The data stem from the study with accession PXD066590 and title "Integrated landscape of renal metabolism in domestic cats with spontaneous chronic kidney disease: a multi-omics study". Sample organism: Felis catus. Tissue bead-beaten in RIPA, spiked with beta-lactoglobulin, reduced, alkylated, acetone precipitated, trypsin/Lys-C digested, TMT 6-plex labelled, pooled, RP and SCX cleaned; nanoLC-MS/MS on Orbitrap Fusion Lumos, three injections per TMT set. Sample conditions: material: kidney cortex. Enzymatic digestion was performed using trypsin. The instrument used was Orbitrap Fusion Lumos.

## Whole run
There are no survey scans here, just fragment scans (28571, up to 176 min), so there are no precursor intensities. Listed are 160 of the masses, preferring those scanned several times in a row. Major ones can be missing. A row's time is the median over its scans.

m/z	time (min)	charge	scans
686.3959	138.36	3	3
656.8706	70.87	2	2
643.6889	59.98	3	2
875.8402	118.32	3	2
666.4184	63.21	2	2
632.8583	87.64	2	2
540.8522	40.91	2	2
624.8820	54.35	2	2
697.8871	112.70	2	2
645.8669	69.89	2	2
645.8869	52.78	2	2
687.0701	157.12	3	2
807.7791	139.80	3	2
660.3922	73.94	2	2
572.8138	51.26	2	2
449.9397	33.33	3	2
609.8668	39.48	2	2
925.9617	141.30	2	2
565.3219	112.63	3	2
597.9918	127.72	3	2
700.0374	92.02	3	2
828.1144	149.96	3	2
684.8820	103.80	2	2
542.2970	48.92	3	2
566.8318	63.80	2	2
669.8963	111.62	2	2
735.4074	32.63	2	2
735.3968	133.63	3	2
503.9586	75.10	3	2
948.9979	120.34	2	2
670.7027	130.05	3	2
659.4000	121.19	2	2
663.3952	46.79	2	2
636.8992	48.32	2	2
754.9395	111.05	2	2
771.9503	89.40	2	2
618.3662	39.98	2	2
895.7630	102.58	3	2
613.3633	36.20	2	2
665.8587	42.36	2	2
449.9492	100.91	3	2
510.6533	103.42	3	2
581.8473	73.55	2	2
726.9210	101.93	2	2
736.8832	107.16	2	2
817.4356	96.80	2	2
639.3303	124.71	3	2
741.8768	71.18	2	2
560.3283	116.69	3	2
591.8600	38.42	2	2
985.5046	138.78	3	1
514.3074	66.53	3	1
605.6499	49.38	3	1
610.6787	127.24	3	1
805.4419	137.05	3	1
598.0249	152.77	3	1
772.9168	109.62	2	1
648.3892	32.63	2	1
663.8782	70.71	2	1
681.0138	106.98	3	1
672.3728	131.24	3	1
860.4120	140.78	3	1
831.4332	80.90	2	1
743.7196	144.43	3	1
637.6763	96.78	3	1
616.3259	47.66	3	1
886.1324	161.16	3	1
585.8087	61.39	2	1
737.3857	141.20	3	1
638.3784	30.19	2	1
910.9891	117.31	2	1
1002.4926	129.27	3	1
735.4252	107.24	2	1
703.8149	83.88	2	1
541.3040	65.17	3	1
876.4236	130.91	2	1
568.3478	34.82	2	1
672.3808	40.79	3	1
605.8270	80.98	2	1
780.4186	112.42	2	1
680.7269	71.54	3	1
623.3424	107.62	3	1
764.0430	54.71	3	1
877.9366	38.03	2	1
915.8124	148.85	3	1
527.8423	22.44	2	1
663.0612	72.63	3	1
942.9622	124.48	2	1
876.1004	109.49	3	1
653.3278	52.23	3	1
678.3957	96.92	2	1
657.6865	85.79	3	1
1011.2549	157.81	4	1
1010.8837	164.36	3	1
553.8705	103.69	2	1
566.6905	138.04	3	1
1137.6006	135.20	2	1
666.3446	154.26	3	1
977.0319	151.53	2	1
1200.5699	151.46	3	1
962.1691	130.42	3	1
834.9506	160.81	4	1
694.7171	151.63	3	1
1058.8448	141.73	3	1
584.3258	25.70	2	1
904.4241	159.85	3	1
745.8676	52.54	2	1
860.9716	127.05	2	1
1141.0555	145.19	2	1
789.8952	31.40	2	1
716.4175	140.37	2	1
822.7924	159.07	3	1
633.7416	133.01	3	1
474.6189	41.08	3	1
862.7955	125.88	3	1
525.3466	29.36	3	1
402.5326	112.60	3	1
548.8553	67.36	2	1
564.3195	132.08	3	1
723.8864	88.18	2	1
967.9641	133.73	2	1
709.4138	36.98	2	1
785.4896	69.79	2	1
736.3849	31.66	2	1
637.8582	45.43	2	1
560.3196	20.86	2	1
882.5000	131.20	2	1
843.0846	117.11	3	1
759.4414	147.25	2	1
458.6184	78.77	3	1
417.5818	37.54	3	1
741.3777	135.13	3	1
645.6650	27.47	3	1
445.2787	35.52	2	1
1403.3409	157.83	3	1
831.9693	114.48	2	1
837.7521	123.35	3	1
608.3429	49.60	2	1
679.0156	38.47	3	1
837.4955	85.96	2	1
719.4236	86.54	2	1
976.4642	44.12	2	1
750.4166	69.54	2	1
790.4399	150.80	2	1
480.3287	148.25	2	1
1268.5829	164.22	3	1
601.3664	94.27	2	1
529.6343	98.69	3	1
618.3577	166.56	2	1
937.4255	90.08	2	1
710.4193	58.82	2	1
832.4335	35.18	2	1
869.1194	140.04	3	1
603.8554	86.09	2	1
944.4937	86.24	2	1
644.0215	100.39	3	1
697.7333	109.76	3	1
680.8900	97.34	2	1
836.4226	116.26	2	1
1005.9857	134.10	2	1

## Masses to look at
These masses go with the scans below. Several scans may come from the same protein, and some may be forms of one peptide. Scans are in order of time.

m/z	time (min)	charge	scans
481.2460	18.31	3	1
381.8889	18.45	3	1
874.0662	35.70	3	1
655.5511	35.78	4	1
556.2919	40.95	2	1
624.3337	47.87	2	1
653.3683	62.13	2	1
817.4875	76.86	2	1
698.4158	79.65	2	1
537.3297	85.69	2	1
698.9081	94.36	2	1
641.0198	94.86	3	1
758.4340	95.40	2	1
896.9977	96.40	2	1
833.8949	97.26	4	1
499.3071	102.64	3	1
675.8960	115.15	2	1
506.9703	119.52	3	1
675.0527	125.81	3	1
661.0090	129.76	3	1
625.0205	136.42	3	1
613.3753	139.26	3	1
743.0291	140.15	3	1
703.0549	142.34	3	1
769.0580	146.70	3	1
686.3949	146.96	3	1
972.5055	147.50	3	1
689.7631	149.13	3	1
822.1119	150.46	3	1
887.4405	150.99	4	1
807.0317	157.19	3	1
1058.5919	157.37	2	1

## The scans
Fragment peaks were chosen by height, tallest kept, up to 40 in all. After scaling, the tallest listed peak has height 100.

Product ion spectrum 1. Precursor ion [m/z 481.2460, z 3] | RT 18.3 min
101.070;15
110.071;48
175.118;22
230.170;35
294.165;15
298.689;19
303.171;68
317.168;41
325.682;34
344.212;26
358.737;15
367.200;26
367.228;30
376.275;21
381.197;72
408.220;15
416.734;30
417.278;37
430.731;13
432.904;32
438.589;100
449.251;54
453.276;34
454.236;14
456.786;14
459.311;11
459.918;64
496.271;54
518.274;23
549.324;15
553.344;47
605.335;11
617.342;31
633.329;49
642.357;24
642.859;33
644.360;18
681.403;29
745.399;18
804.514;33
Potential peptides: {"(tmt)-HEHQVM(ox)LM(ox)R": "99%"}
From: RRM domain-containing protein (NONO, A0ABI7X1L1)
Fragment assignments:
381.20 → b4^2+
496.27 → b2
633.33 → b3
110.07 → imm H
317.17 → b3^2+
230.17 → tag ion
617.34 → y5-CH4SO
367.23 → b1
518.27 → y4-CH4SO
175.12 → y1
745.40 → y6-CH4SO
101.07 → imm Q
430.73 → b5^2+
605.34 → a3

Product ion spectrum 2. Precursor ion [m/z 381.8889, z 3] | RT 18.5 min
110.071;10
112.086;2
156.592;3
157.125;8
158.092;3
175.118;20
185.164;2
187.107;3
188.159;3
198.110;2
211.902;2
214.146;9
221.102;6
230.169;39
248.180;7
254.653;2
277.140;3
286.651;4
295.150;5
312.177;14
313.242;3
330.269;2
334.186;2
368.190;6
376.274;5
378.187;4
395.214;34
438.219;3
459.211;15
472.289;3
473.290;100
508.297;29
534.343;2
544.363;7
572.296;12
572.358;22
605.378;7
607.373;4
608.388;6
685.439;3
Potential peptides: {"K(tmt)DVLM(ox)HR": "70%"}
From: Cytosolic non-specific dipeptidase (CNDP2, A0ABI7X4T6), if the peptide is right
Fragment assignments:
473.29 → b2
230.17 → tag ion
395.21 → y3-CH4SO
508.30 → y4-CH4SO
572.36 → b3
175.12 → y1
459.21 → y3
312.18 → y2
572.30 → y4
110.07 → imm H
544.36 → a3
295.15 → y2-NH3
286.65 → y4^2+
156.59 → y2^2+
158.09 → y1-NH3
685.44 → b4
254.65 → y4-CH4SO^2+
112.09 → imm R-NH3
330.27 → a1

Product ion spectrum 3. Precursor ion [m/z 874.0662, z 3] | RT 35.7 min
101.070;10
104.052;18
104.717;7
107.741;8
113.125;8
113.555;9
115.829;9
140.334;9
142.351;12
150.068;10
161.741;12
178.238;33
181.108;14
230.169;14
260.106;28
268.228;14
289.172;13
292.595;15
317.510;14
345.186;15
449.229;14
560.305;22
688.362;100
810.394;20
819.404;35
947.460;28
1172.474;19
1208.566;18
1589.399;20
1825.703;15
Potential peptides: {"(tmt)-MQAQMQMQLQGGDGDGGAHGHHV as its M+1 isotope": "90%"}
From: Septin (SEPTIN2, A0ABI7XG04)
Fragment assignments:
688.36 → b4
819.40 → b5
260.11 → QM internal
947.46 → b6
560.31 → b3
1172.47 → y13
104.05 → imm M
449.23 → y4
230.17 → tag ion
101.07 → imm Q

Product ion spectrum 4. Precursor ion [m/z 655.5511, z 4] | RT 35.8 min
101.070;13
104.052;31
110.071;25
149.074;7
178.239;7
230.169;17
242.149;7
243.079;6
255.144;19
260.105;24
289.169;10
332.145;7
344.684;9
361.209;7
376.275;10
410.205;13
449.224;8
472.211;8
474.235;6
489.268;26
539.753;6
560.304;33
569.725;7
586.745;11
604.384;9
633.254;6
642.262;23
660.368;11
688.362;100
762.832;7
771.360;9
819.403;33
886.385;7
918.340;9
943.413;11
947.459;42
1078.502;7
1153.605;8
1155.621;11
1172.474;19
Potential peptides: {"(tmt)-MQAQMQMQLQGGDGDGGAHGHHV": "99%"}
From: Septin (SEPTIN2, A0ABI7XG04)
Fragment assignments:
688.36 → b4
947.46 → b6
819.40 → b5
560.30 → b3
104.05 → imm M
489.27 → b2
110.07 → imm H
260.11 → QM internal
642.26 → y14-NH3^2+
255.14 → y2
1172.47 → y13
230.17 → tag ion
101.07 → imm Q
660.37 → a4
943.41 → y10
586.75 → y13^2+
771.36 → y8
449.22 → y4
472.21 → y10^2+
886.39 → y9
361.21 → b1
242.15 → QL internal
762.83 → y16-NH3^2+
1078.50 → b7
332.15 → HGH internal

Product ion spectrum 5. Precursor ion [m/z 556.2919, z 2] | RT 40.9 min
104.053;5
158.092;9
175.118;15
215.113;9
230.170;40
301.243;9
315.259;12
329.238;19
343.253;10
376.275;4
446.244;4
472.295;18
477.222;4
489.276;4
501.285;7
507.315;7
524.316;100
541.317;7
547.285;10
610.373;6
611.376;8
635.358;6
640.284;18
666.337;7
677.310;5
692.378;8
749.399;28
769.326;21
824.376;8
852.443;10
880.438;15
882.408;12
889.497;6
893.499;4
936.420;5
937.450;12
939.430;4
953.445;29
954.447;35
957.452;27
Potential peptides: {"(tmt)-IEYGGMGR": "99%"}
From: Carboxymethylenebutenolidase homolog (CMBL, A0ABI7ZC23)
Fragment assignments:
230.17 → tag ion
749.40 → b5
769.33 → y7
640.28 → y6
472.30 → b2
175.12 → y1
880.44 → b6
315.26 → a1
343.25 → b1
547.29 → parent-H2O^2+
852.44 → a6
158.09 → y1-NH3
215.11 → y2-NH3
692.38 → b4
635.36 → b3
104.05 → imm M
477.22 → y5

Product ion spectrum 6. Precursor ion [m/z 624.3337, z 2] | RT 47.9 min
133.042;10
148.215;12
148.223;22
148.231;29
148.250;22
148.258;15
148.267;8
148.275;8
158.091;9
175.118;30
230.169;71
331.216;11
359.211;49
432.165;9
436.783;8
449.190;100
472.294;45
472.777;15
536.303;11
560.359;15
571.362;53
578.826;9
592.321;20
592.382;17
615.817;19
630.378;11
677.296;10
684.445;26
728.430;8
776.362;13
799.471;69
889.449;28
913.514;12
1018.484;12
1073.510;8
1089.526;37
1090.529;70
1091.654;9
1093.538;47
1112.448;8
Potential peptides: {"(tmt)-ELVLDNC(cam)R": "99%"}
From: Acidic leucine-rich nuclear phosphoprotein 32 family member (ANP32A, A0ABI7Z2A4)
Fragment assignments:
449.19 → y3
230.17 → tag ion
799.47 → b5
571.36 → b3
359.21 → b1
472.29 → b2
175.12 → y1
889.45 → y7
684.45 → b4
615.82 → parent-NH3^2+
776.36 → y6
913.51 → b6
331.22 → a1
677.30 → y5
133.04 → imm C(cam)
432.17 → y3-NH3
158.09 → y1-NH3

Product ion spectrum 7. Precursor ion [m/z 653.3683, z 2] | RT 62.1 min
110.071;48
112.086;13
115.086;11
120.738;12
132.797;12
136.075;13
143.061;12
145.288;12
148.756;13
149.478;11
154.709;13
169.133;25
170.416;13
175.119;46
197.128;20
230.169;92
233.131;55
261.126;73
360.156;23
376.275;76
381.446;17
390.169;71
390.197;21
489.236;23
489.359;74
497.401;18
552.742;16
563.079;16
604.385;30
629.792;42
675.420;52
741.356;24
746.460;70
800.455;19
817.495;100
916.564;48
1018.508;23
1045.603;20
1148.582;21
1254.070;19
Potential peptides: {"M(ox)LEVAAADIK(tmt)": "99%"}
From: Cytosolic non-specific dipeptidase (CNDP2, A0ABI7X4T6)
Fragment assignments:
817.50 → y6
230.17 → tag ion
376.28 → y1
489.36 → y2
261.13 → b2
390.17 → b3
746.46 → y5
233.13 → a2
675.42 → y4
916.56 → y7
604.39 → y3
489.24 → b4
1045.60 → y8
197.13 → b2-CH4SO

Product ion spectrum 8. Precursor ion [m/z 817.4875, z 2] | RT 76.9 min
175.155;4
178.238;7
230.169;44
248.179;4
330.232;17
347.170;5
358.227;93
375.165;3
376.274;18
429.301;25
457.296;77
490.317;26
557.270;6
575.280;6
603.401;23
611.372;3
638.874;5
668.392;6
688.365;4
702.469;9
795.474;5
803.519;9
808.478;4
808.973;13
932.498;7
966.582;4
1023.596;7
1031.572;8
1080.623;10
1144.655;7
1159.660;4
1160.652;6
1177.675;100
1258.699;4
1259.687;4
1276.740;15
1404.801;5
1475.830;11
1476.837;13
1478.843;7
Potential peptides: unidentified

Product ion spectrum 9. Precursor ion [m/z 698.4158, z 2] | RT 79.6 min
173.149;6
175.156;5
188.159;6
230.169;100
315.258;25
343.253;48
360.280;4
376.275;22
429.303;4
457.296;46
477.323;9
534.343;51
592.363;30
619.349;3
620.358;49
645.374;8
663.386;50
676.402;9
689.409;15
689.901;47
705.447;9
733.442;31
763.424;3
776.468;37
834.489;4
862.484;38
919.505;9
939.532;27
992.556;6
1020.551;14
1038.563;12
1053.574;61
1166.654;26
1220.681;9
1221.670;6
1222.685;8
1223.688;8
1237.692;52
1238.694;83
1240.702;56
Potential peptides: {"(tmt)-LNYIEGTK(tmt)": "99%"}
From: Cytosolic non-specific dipeptidase (CNDP2, A0ABI7X4T6)
Fragment assignments:
230.17 → tag ion
1053.57 → y7
534.34 → y3
663.39 → y4
620.36 → b3
343.25 → b1
689.90 → parent-NH3^2+
457.30 → b2
862.48 → b5
776.47 → y5
733.44 → b4
592.36 → a3
939.53 → y6
315.26 → a1
376.28 → y1
689.41 → parent-H2O^2+
1020.55 → b7
919.51 → b6
705.45 → a4
477.32 → y2
645.37 → y4-H2O
992.56 → a7
429.30 → a2
834.49 → a5

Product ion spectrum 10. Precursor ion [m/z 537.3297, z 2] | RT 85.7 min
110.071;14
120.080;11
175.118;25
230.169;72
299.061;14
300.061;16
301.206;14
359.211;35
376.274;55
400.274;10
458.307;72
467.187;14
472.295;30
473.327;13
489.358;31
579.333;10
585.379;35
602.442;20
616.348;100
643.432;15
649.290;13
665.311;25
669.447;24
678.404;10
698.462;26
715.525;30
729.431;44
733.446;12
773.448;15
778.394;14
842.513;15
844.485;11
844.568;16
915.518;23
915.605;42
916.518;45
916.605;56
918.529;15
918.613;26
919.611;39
Potential peptides: {"(tmt)-AVTDLLGR": "99%"}
From: WASP like actin nucleation promoting factor (WASL, A0ABI7W1E7)
Fragment assignments:
616.35 → b4
230.17 → tag ion
458.31 → y4
729.43 → b5
175.12 → y1
773.45 → y7
842.51 → b6
301.21 → b1
473.33 → a3
400.27 → b2

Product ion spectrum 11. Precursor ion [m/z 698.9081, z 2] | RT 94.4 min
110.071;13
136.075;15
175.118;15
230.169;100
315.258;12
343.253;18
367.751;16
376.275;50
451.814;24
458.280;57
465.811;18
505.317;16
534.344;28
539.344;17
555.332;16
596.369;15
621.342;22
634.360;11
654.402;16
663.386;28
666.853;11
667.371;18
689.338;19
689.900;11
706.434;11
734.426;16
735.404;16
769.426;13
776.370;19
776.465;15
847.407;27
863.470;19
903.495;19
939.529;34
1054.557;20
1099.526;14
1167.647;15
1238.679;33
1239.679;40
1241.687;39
Against scan 9, this peptide measures about 0.98 Da heavier. The peaks in common include scan 9's b1, y1, y3, y4, y5 and y6. Shifted by that mass: scan 9's b2 to 458.28, b3 to 621.34, b4 to 734.43, b5 to 863.47, y7 to 1054.56.
Potential peptides: {"(tmt)-LN(deam)YIEGTK(tmt)": "99%"}
From: Cytosolic non-specific dipeptidase (CNDP2, A0ABI7X4T6)
Fragment assignments:
230.17 → tag ion
458.28 → b2
376.28 → y1
939.53 → y6
534.34 → y3
663.39 → y4
621.34 → b3
1054.56 → y7
863.47 → b5
343.25 → b1
734.43 → b4
776.47 → y5
136.08 → imm Y
315.26 → a1
706.43 → a4
689.90 → parent-H2O^2+

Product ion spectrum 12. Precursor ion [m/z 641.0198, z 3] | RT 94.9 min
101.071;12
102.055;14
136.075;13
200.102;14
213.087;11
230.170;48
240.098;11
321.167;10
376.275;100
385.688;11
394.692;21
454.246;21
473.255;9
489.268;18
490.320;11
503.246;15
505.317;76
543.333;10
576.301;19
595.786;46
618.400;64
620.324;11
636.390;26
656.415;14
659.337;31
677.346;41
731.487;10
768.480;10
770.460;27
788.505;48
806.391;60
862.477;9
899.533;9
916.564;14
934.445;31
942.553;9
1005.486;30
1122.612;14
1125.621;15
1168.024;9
Potential peptides: {"(tmt)-AGMSTEQAQGLLEK(tmt)": "99%"}
From: DSBA-like thioredoxin domain-containing protein (GSTK1, A0ABI7Y9V5)
Fragment assignments:
376.28 → y1
505.32 → y2
618.40 → y3
806.39 → b6
788.51 → y5
230.17 → tag ion
677.35 → b5
934.45 → b7
659.34 → b5-H2O
1005.49 → b8
576.30 → b4
489.27 → b3
102.06 → imm E
916.56 → y6
200.10 → QA internal
101.07 → imm Q
731.49 → y4
899.53 → y6-NH3

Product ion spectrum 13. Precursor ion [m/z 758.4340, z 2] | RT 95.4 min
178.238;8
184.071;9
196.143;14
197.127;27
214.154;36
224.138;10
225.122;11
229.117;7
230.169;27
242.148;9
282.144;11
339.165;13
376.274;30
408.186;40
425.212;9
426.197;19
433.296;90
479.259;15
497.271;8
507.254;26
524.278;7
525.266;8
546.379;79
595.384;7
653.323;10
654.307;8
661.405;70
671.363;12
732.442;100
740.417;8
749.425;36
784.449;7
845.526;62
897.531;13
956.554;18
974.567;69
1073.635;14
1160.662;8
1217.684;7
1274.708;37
Potential peptides: {"QLGGSVELADIGK(tmt)": "99%"}
From: Cytosolic non-specific dipeptidase (CNDP2, A0ABI7X4T6)
Fragment assignments:
732.44 → y5
433.30 → y2
546.38 → y3
661.41 → y4
974.57 → y7
845.53 → y6
1274.71 → y11
749.43 → parent-H2O^2+
214.15 → a2
376.27 → y1
230.17 → tag ion
426.20 → b5-NH3
956.55 → y7-H2O
1073.64 → y8
339.17 → b4-NH3
282.14 → b3-NH3
225.12 → b2-NH3
224.14 → b2-H2O
653.32 → b7-H2O
242.15 → b2
425.21 → b5-H2O
654.31 → b7-NH3
1160.66 → y9
525.27 → b6-NH3
1217.68 → y10
524.28 → b6-H2O
229.12 → VE internal

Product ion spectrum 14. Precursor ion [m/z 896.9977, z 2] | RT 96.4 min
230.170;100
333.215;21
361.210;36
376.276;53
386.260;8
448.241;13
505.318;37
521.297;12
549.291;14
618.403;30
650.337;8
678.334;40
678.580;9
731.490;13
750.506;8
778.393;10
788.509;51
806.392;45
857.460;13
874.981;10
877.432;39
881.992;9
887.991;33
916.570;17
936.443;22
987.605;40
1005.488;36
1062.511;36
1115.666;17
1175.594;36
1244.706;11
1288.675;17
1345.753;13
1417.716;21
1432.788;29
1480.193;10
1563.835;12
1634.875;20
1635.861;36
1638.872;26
Relative to scan 12, this peptide measures about 128.06 Da lighter. Recurring here: that scan's y1, y2, y3, y4, y5 and y6. Shifted by that mass: that scan's b3 to 361.21 (b1 here), b4 to 448.24 (b2 here), b5 to 549.29 (b3 here), b6 to 678.33 (b4 here), b7 to 806.39 (b5 here).
Potential peptides: {"(tmt)-MSTEQAQGLLEK(tmt)": "99%"}
From: DSBA-like thioredoxin domain-containing protein (GSTK1, A0ABI7Y9V5)
Fragment assignments:
230.17 → tag ion
376.28 → y1
788.51 → y5
806.39 → b5
987.61 → y7
678.33 → b4
877.43 → b6
505.32 → y2
1062.51 → b8
361.21 → b1
1005.49 → b7
1175.59 → b9
887.99 → parent-H2O^2+
618.40 → y3
1432.79 → y11
333.22 → a1
1417.72 → b11
916.57 → y6
1115.67 → y8
1288.68 → b10
549.29 → b3
731.49 → y4
448.24 → b2
1345.75 → y10
521.30 → a3
1244.71 → y9
778.39 → a5
650.34 → a4

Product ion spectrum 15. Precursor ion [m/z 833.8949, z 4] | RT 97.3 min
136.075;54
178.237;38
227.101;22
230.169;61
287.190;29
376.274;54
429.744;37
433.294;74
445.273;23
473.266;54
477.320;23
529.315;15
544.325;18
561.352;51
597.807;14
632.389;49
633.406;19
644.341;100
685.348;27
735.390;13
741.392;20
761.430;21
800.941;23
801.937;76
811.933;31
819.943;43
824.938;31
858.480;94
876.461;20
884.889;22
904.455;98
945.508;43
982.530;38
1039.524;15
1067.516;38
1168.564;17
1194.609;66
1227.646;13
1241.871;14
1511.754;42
Potential peptides: {"(tmt)-LGEDPYYTEN(deam)GGGQGYSSGPGASPEAQGK(tmt)": "85%"}
From: CD34 molecule (CD34, A0ABI7W8G8)
Fragment assignments:
644.34 → b4
904.46 → b6
858.48 → y6
433.29 → y2
230.17 → tag ion
376.27 → y1
136.08 → imm Y
561.35 → y3
632.39 → y4
945.51 → y7
1067.52 → b7
429.74 → y6^2+
227.10 → PE internal
761.43 → y5
741.39 → b5
876.46 → a6
544.33 → y3-NH3
1168.56 → b8
1039.52 → a7
529.32 → b3
1227.65 → y11

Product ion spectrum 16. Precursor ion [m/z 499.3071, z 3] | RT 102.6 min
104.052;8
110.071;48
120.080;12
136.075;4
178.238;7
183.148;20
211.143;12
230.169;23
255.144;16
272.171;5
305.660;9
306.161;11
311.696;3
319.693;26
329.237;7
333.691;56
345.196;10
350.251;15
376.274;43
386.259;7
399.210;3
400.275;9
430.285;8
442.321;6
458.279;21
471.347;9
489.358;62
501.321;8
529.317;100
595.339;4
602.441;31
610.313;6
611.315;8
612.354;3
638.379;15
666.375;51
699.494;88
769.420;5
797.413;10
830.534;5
Potential peptides: {"(tmt)-DLAHMPLLK(tmt)": "99%"}
From: Cytochrome P450 family 27 subfamily A member 1 (CYP27A1, A0ABI7YXW6)
Fragment assignments:
529.32 → b3
699.49 → y4
489.36 → y2
333.69 → b4^2+
666.38 → b4
110.07 → imm H
376.27 → y1
602.44 → y3
230.17 → tag ion
458.28 → b2
183.15 → PL-CO internal
638.38 → a4
350.25 → y4^2+
211.14 → PL internal
797.41 → b5
345.20 → b1
471.35 → y2-H2O
501.32 → a3
430.29 → a2
104.05 → imm M
830.53 → y5
769.42 → a5
399.21 → b5^2+

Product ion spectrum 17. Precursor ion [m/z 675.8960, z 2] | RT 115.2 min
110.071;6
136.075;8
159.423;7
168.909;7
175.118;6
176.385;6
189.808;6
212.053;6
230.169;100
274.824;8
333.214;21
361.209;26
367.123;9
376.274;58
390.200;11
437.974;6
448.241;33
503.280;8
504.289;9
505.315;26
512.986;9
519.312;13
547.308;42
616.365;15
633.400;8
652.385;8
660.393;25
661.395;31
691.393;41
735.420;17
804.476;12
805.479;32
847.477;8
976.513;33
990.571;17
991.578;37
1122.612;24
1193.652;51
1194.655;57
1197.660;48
Potential peptides: {"(tmt)-MSVIWEK(tmt)": "99%"}
From: Dihydropyrimidinase (DPYS, I4DDA6)
Fragment assignments:
230.17 → tag ion
376.27 → y1
547.31 → b3
691.39 → y3
448.24 → b2
361.21 → b1
505.32 → y2
660.39 → b4
333.21 → a1
990.57 → y6
519.31 → a3
804.48 → y4

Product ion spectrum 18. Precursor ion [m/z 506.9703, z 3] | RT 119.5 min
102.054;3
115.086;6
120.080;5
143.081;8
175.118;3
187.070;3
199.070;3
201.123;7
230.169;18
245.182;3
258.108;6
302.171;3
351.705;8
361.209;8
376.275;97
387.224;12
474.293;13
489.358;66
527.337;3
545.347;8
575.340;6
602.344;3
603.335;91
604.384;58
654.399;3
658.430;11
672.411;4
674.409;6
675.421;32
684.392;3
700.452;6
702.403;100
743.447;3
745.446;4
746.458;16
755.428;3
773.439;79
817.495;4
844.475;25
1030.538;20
Relative to scan 7, this peptide measures about 213.17 Da heavier. The peaks in common include scan 7's y1, y2, y3, y4, y5 and y6. Shifted by that mass: scan 7's b2 to 474.29, b3 to 603.34, b4 to 702.40.
Potential peptides: {"(tmt)-MLEVAAADIK(tmt)": "99%"}
From: Cytosolic non-specific dipeptidase (CNDP2, A0ABI7X4T6)
Fragment assignments:
702.40 → b4
376.28 → y1
603.34 → b3
773.44 → b5
489.36 → y2
604.38 → y3
675.42 → y4
844.48 → b6
1030.54 → b8
230.17 → tag ion
746.46 → y5
474.29 → b2
361.21 → b1
143.08 → AA internal
575.34 → a3
258.11 → AAD internal
115.09 → AA-CO internal
674.41 → a4
745.45 → a5
817.50 → y6
684.39 → b4-H2O
187.07 → AD internal
755.43 → b5-H2O
102.05 → imm E
245.18 → y2^2+

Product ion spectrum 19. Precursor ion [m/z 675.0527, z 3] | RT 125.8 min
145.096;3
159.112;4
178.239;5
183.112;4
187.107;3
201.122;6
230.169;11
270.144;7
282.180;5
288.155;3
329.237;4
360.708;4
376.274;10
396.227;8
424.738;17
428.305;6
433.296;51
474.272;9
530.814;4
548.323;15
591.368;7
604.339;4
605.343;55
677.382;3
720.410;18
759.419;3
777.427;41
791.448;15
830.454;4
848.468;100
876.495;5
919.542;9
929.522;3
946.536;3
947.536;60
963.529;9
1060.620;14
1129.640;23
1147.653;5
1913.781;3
Potential peptides: {"(tmt)-VVYEAGVLSVTAGDGK(tmt)": "99%"}
From: Dihydropyrimidinase (DPYS, I4DDA6)
Fragment assignments:
848.47 → b6
947.54 → b7
605.34 → y4
433.30 → y2
777.43 → y6
1129.64 → b9-H2O
720.41 → b4
548.32 → y3
791.45 → b5
1060.62 → b8
230.17 → tag ion
376.27 → y1
963.53 → y8
919.54 → a7
270.14 → SVT-H2O internal
591.37 → b3
428.31 → b2
201.12 → LS internal
876.50 → y7
1147.65 → b9
159.11 → SV-CO internal
329.24 → b1
183.11 → LS-H2O internal
830.45 → b6-H2O
929.52 → b7-H2O
187.11 → SV internal
288.16 → SVT internal
759.42 → y6-H2O

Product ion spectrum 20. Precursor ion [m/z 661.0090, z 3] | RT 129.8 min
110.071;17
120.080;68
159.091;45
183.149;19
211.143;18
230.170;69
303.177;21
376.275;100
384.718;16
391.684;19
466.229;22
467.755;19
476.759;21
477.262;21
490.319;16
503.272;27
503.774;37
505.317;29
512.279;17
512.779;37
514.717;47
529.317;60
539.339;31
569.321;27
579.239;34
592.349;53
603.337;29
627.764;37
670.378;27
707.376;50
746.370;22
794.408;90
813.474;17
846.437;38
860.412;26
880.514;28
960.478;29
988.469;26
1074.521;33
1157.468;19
Potential peptides: {"(tmt)-LGEMWNNLSDSEK(tmt)": "99%"}
From: HMG box domain-containing protein (HMGB3, A0ABI7VTJ9)
Fragment assignments:
376.28 → y1
794.41 → y5
230.17 → tag ion
529.32 → b3
592.35 → y3
707.38 → y4
159.09 → imm W
846.44 → b5
1074.52 → b7
960.48 → b6
505.32 → y2

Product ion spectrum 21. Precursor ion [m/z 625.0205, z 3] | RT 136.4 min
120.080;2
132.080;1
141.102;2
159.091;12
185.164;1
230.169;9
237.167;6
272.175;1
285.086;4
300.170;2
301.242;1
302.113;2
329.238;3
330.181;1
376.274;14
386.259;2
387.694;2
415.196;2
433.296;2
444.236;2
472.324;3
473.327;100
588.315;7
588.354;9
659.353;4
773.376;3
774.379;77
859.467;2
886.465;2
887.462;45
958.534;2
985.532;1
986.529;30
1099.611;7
Potential peptides: {"(tmt)-VGSDADIVIWDPK(tmt)": "99%"}
From: Dihydropyrimidinase (DPYS, I4DDA6)
Fragment assignments:
473.33 → y2
774.38 → b6
887.46 → b7
986.53 → b8
376.27 → y1
159.09 → imm W
588.35 → y3
230.17 → tag ion
1099.61 → b9
588.32 → b4
237.17 → y2^2+
659.35 → b5
329.24 → b1
859.47 → a7
302.11 → WD internal
958.53 → a8
415.20 → IWD internal
386.26 → b2
300.17 → IW internal
272.18 → IW-CO internal
301.24 → a1

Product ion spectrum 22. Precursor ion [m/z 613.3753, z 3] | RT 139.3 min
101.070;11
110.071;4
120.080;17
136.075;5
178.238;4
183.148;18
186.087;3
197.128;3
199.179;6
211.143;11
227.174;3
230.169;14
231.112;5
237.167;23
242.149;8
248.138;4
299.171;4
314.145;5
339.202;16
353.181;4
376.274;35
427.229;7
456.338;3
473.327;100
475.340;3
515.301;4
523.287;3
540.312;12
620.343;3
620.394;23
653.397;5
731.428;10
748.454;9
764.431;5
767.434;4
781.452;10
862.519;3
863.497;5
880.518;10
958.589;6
Potential peptides: {"LLGQQIQVPIQFPK(tmt)": "99%"}
From: DSBA-like thioredoxin domain-containing protein (GSTK1, A0ABI7Y9V5)
Fragment assignments:
473.33 → y2
376.27 → y1
620.39 → y3
237.17 → y2^2+
183.15 → PI-CO internal
120.08 → imm F
339.20 → PIQ internal
230.17 → tag ion
540.31 → b5
101.07 → imm Q
211.14 → PI internal
781.45 → b7
880.52 → b8
731.43 → y4-NH3
748.45 → y4
242.15 → QI internal
427.23 → LGQQ internal
958.59 → y6
199.18 → a2
314.15 → GQQ internal
653.40 → b6
863.50 → b8-NH3
764.43 → b7-NH3
299.17 → LGQ internal
227.17 → b2
197.13 → VP internal
523.29 → b5-NH3
862.52 → b8-H2O
186.09 → GQ internal

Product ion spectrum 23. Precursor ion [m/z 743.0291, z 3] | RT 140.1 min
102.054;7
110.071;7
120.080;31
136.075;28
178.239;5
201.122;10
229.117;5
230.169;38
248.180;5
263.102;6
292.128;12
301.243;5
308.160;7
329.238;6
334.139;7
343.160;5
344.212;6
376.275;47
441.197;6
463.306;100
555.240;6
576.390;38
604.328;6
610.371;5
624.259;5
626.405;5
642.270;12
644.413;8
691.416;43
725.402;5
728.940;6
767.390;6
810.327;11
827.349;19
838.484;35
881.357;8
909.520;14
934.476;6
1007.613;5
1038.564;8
Potential peptides: unidentified

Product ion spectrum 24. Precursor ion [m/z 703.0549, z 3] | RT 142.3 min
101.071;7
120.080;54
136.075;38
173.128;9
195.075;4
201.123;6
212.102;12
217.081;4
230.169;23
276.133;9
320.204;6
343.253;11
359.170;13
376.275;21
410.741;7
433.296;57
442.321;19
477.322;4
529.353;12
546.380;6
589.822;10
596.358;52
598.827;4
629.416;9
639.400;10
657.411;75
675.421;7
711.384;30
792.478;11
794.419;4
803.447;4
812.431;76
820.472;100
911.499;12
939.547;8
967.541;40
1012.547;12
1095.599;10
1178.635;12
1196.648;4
Potential peptides: {"(tmt)-LVSQYFQTVTDYGK(tmt)": "99%"}
From: Apolipoprotein A-II (APOA2, A0ABI7XX38)
Fragment assignments:
820.47 → b5
812.43 → y5
657.41 → b4
433.30 → y2
120.08 → imm F
596.36 → y3
967.54 → b6
136.08 → imm Y
711.38 → y4
230.17 → tag ion
376.28 → y1
442.32 → b2
911.50 → y6
529.35 → b3
1012.55 → y7
1178.64 → b8-H2O
343.25 → b1
792.48 → a5
639.40 → b4-H2O
1095.60 → b7
276.13 → FQ internal
629.42 → a4
173.13 → TV-CO internal
939.55 → a6
101.07 → imm Q
201.12 → TV internal
217.08 → TD internal
1196.65 → b8
794.42 → y5-H2O
803.45 → b5-NH3

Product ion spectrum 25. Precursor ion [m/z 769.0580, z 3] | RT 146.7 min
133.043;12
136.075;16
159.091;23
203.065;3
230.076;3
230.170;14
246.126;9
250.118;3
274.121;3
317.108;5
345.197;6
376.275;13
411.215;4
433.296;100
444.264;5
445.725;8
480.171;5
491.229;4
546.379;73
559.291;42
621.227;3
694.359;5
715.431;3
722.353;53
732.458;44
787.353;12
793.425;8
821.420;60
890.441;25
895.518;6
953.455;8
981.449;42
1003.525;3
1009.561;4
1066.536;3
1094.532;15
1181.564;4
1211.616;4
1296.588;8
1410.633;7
Potential peptides: {"(tmt)-DVDYVC(cam)ISDNYWLGK(tmt)": "99%"}
From: Cytosolic non-specific dipeptidase (CNDP2, A0ABI7X4T6)
Fragment assignments:
433.30 → y2
546.38 → y3
821.42 → b5
722.35 → b4
732.46 → y4
559.29 → b3
981.45 → b6
159.09 → imm W
136.08 → imm Y
1094.53 → b7
230.17 → tag ion
376.28 → y1
133.04 → imm C(cam)
246.13 → C(cam)I-CO internal
793.43 → a5
1296.59 → b9
953.46 → a6
1410.63 → b10
895.52 → y5
345.20 → b1
444.26 → b2
317.11 → SDN internal
694.36 → a4
480.17 → SDNY internal
1181.56 → b8
1009.56 → y6
1211.62 → y8
274.12 → C(cam)I internal
715.43 → y4-NH3
1066.54 → a7
203.07 → SD internal
230.08 → DN internal

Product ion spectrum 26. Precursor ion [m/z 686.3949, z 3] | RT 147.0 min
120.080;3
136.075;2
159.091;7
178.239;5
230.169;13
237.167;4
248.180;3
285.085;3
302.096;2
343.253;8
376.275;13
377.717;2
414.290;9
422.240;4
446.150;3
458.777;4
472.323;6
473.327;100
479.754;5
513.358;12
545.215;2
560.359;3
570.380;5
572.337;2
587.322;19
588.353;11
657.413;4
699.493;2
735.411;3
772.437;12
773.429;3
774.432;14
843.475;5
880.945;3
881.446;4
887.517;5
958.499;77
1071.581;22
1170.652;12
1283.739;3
Against scan 21, this peptide measures about 184.12 Da heavier. Recurring here: that scan's y1, y2, y2^2+ and y3. Shifted by that mass: that scan's b1 to 513.36 (b3 here), b2 to 570.38 (b4 here), b4 to 772.44 (b6 here), b5 to 843.48 (b7 here), b6 to 958.50 (b8 here).
Potential peptides: {"(tmt)-IAVGSDADIVIWDPK(tmt)": "99%"}
From: Dihydropyrimidinase (DPYS, I4DDA6)
Fragment assignments:
473.33 → y2
958.50 → b8
1071.58 → b9
774.43 → y4
376.28 → y1
230.17 → tag ion
513.36 → b3
772.44 → b6
1170.65 → b10
588.35 → y3
414.29 → b2
343.25 → b1
159.09 → imm W
887.52 → y5
570.38 → b4
843.48 → b7
237.17 → y2^2+
657.41 → b5
1283.74 → b11
302.10 → DAD internal

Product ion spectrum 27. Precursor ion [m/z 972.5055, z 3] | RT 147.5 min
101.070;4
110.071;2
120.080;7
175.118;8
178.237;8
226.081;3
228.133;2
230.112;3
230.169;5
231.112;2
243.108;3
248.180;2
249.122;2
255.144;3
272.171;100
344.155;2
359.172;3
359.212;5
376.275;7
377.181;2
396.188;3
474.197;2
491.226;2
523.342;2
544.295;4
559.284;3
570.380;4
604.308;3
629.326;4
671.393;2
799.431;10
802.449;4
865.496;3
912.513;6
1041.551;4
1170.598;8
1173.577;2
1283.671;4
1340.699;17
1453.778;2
Potential peptides: {"(tmt)-ELAQQMQDIQAEIDAHNDIFK(tmt)": "90%"}
From: Utrophin (UTRN, A0ABI7X2K6)
Fragment assignments:
1170.60 → y8-H2O
120.08 → imm F
376.28 → y1
230.17 → tag ion
359.21 → b1
101.07 → imm Q
865.50 → y5
110.07 → imm H
671.39 → b4
523.34 → y2
1173.58 → b8

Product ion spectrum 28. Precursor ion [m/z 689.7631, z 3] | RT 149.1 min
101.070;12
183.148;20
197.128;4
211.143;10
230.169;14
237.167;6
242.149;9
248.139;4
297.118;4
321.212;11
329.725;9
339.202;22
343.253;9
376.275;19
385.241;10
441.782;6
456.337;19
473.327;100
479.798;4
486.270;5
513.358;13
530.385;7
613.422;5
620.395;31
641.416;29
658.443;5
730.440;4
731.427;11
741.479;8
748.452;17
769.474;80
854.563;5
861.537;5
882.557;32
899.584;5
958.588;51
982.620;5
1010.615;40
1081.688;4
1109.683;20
Relative to scan 22, the neutral mass is about 229.16 Da heavier. Recurring here: scan 22's y1, y2, y2^2+, y3, y4 and y6. Shifted by that mass: scan 22's b2 to 456.34, b5 to 769.47, b6 to 882.56, b7 to 1010.62, b8 to 1109.68.
Potential peptides: {"(tmt)-LLGQQIQVPIQFPK(tmt)": "99%"}
From: DSBA-like thioredoxin domain-containing protein (GSTK1, A0ABI7Y9V5)
Fragment assignments:
473.33 → y2
769.47 → b5
958.59 → y6
1010.62 → b7
882.56 → b6
620.40 → y3
641.42 → b4
339.20 → PIQ internal
183.15 → PI-CO internal
1109.68 → b8
376.28 → y1
456.34 → b2
748.45 → y4
230.17 → tag ion
513.36 → b3
101.07 → imm Q
731.43 → y4-NH3
211.14 → PI internal
242.15 → QI internal
343.25 → b1
741.48 → a5
237.17 → y2^2+
982.62 → a7
486.27 → PIQF internal
861.54 → y5
613.42 → a4
854.56 → a6
479.80 → y6^2+
197.13 → VP internal
1081.69 → a8
730.44 → y4-H2O

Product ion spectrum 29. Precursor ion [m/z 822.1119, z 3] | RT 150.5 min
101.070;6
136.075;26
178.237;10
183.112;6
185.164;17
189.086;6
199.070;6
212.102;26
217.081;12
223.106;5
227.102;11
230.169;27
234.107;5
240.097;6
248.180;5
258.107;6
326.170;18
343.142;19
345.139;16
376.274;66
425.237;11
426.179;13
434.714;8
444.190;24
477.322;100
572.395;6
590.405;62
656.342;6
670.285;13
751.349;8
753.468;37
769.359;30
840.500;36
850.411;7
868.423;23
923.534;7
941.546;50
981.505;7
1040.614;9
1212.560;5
Potential peptides: {"LVPNMTPEVVSEQVTSYLTK(tmt)": "90%"}
From: Cytosolic non-specific dipeptidase (CNDP2, A0ABI7X4T6)
Fragment assignments:
477.32 → y2
376.27 → y1
590.41 → y3
941.55 → y6
753.47 → y4
840.50 → y5
230.17 → tag ion
212.10 → PN internal
136.08 → imm Y
444.19 → PNMT internal
343.14 → PNM internal
326.17 → PEV internal
185.16 → a2
345.14 → SEQ internal
670.29 → PNMTPE internal
217.08 → SE internal
425.24 → PEVV internal
227.10 → PE internal
1040.61 → y7
923.53 → y6-H2O
981.51 → b9
656.34 → b6
258.11 → EQ internal
572.40 → y3-H2O
240.10 → EQ-H2O internal
189.09 → TS internal
101.07 → imm Q
199.07 → SE-H2O internal

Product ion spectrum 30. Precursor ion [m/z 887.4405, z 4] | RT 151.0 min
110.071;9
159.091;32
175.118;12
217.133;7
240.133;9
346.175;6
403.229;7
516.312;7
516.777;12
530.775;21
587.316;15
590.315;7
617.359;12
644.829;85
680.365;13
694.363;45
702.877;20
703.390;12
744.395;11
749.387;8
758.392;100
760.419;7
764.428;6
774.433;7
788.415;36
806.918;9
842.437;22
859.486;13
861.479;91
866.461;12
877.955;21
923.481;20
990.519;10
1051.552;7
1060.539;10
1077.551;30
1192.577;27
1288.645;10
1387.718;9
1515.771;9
Potential peptides: {"(tmt)-TVC(cam)IYGHLDVQPAALEDGWDSEPFTLVER": "99%"}
From: Cytosolic non-specific dipeptidase (CNDP2, A0ABI7X4T6)
Fragment assignments:
758.39 → b11^2+
861.48 → y7
644.83 → b9^2+
694.36 → b10^2+
159.09 → imm W
1077.55 → y9
1192.58 → y10
842.44 → b13^2+
530.78 → b7^2+
877.96 → b14^2+
923.48 → b6
587.32 → b8^2+
175.12 → y1
617.36 → y5
866.46 → b5
990.52 → y8
1288.65 → b9
1060.54 → b7
110.07 → imm H
806.92 → b12^2+
1387.72 → b10
1515.77 → b11
240.13 → PAA internal
749.39 → b11-H2O^2+
403.23 → y3
516.31 → y4
590.32 → b3
346.18 → PFT internal
764.43 → y6

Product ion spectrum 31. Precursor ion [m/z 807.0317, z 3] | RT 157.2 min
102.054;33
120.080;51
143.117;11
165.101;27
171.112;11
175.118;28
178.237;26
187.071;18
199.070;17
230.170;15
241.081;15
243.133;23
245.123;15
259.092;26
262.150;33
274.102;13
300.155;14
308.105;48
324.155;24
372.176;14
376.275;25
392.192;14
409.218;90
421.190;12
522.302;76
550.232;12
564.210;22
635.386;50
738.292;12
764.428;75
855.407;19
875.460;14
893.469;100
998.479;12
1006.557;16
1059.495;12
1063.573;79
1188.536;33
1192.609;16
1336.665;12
Potential peptides: {"FC(cam)LEGMEESGSEGLEELIFSR": "99%"}
From: Cytosolic non-specific dipeptidase (CNDP2, A0ABI7X4T6)
Fragment assignments:
893.47 → y7
409.22 → y3
1063.57 → y9
522.30 → y4
764.43 → y6
120.08 → imm F
635.39 → y5
308.11 → b2
262.15 → y2
102.05 → imm E
175.12 → y1
259.09 → EE internal
243.13 → LE internal
187.07 → EG internal
1192.61 → y10
1006.56 → y8
241.08 → EE-H2O internal
245.12 → y2-NH3
392.19 → y3-NH3
875.46 → y7-H2O
372.18 → LEE internal
300.16 → LEG internal
274.10 → ESG internal
738.29 → b6
550.23 → b4
1336.67 → y12
421.19 → b3
171.11 → GL internal
143.12 → GL-CO internal

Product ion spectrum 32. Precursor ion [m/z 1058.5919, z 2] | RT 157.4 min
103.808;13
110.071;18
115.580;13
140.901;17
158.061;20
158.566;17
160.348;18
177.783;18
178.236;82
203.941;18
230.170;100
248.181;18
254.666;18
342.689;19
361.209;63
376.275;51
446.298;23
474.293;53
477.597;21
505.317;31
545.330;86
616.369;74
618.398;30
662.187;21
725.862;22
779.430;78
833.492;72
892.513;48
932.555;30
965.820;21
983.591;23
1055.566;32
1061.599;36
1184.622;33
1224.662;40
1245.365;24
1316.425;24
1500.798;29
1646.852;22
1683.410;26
Potential peptides: {"(tmt)-MLAAYLYEVSQLEK(tmt)": "99%"}
From: Cytosolic non-specific dipeptidase (CNDP2, A0ABI7X4T6)
Fragment assignments:
230.17 → tag ion
545.33 → b3
779.43 → b5
616.37 → b4
833.49 → y5
361.21 → b1
474.29 → b2
376.28 → y1
892.51 → b6
1224.66 → y8
1061.60 → y7
1184.62 → b8
1055.57 → b7
505.32 → y2
932.56 → y6
618.40 → y3
1500.80 → y10
446.30 → a2

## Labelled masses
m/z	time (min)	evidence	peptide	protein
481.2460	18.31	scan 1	(tmt)-HEHQVM(ox)LM(ox)R	NONO
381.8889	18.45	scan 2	K(tmt)DVLM(ox)HR (uncertain)	CNDP2, if the peptide is right
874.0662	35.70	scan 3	(tmt)-MQAQMQMQLQGGDGDGGAHGHHV as its M+1 isotope	SEPTIN2
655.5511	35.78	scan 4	(tmt)-MQAQMQMQLQGGDGDGGAHGHHV	SEPTIN2
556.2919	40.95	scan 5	(tmt)-IEYGGMGR	CMBL
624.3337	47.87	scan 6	(tmt)-ELVLDNC(cam)R	ANP32A
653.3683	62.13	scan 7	M(ox)LEVAAADIK(tmt)	CNDP2
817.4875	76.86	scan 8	not assigned	-
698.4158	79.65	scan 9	(tmt)-LNYIEGTK(tmt)	CNDP2
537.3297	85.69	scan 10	(tmt)-AVTDLLGR	WASL
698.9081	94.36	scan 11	(tmt)-LN(deam)YIEGTK(tmt)	CNDP2
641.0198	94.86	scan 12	(tmt)-AGMSTEQAQGLLEK(tmt)	GSTK1
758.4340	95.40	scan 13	QLGGSVELADIGK(tmt)	CNDP2
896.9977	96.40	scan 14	(tmt)-MSTEQAQGLLEK(tmt)	GSTK1
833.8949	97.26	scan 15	(tmt)-LGEDPYYTEN(deam)GGGQGYSSGPGASPEAQGK(tmt)	CD34
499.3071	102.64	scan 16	(tmt)-DLAHMPLLK(tmt)	CYP27A1
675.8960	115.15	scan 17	(tmt)-MSVIWEK(tmt)	DPYS
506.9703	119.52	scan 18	(tmt)-MLEVAAADIK(tmt)	CNDP2
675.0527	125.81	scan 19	(tmt)-VVYEAGVLSVTAGDGK(tmt)	DPYS
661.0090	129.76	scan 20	(tmt)-LGEMWNNLSDSEK(tmt)	HMGB3
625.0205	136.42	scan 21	(tmt)-VGSDADIVIWDPK(tmt)	DPYS
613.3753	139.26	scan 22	LLGQQIQVPIQFPK(tmt)	GSTK1
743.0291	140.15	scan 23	not assigned	-
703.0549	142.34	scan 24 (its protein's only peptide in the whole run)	(tmt)-LVSQYFQTVTDYGK(tmt)	APOA2 (rests on one peptide)
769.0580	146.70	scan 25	(tmt)-DVDYVC(cam)ISDNYWLGK(tmt)	CNDP2
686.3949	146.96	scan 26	(tmt)-IAVGSDADIVIWDPK(tmt)	DPYS
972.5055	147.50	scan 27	(tmt)-ELAQQMQDIQAEIDAHNDIFK(tmt)	UTRN
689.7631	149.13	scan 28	(tmt)-LLGQQIQVPIQFPK(tmt)	GSTK1
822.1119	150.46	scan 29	LVPNMTPEVVSEQVTSYLTK(tmt)	CNDP2
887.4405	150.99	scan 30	(tmt)-TVC(cam)IYGHLDVQPAALEDGWDSEPFTLVER	CNDP2
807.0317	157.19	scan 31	FC(cam)LEGMEESGSEGLEELIFSR	CNDP2
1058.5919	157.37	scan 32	(tmt)-MLAAYLYEVSQLEK(tmt)	CNDP2

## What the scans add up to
- Scans 7, 9, 11, 13, 18, 25, 29, 30, 31 and 32: 8 peptides of Cytosolic non-specific dipeptidase (CNDP2, A0ABI7X4T6). These scans cover residues 44-66, 93-121, 160-180, 187-201, 344-363 and 454-475 of its 475 residues. Scan 2 may belong here too.
- Scans 12, 14, 22 and 28: 3 peptides of DSBA-like thioredoxin domain-containing protein (GSTK1, A0ABI7Y9V5). These scans cover residues 72-85 and 145-158 of its 437 residues.
- Scans 17, 19, 21 and 26: 4 peptides of Dihydropyrimidinase (DPYS, I4DDA6). These scans cover residues 356-362, 395-409 and 446-461 of its 519 residues.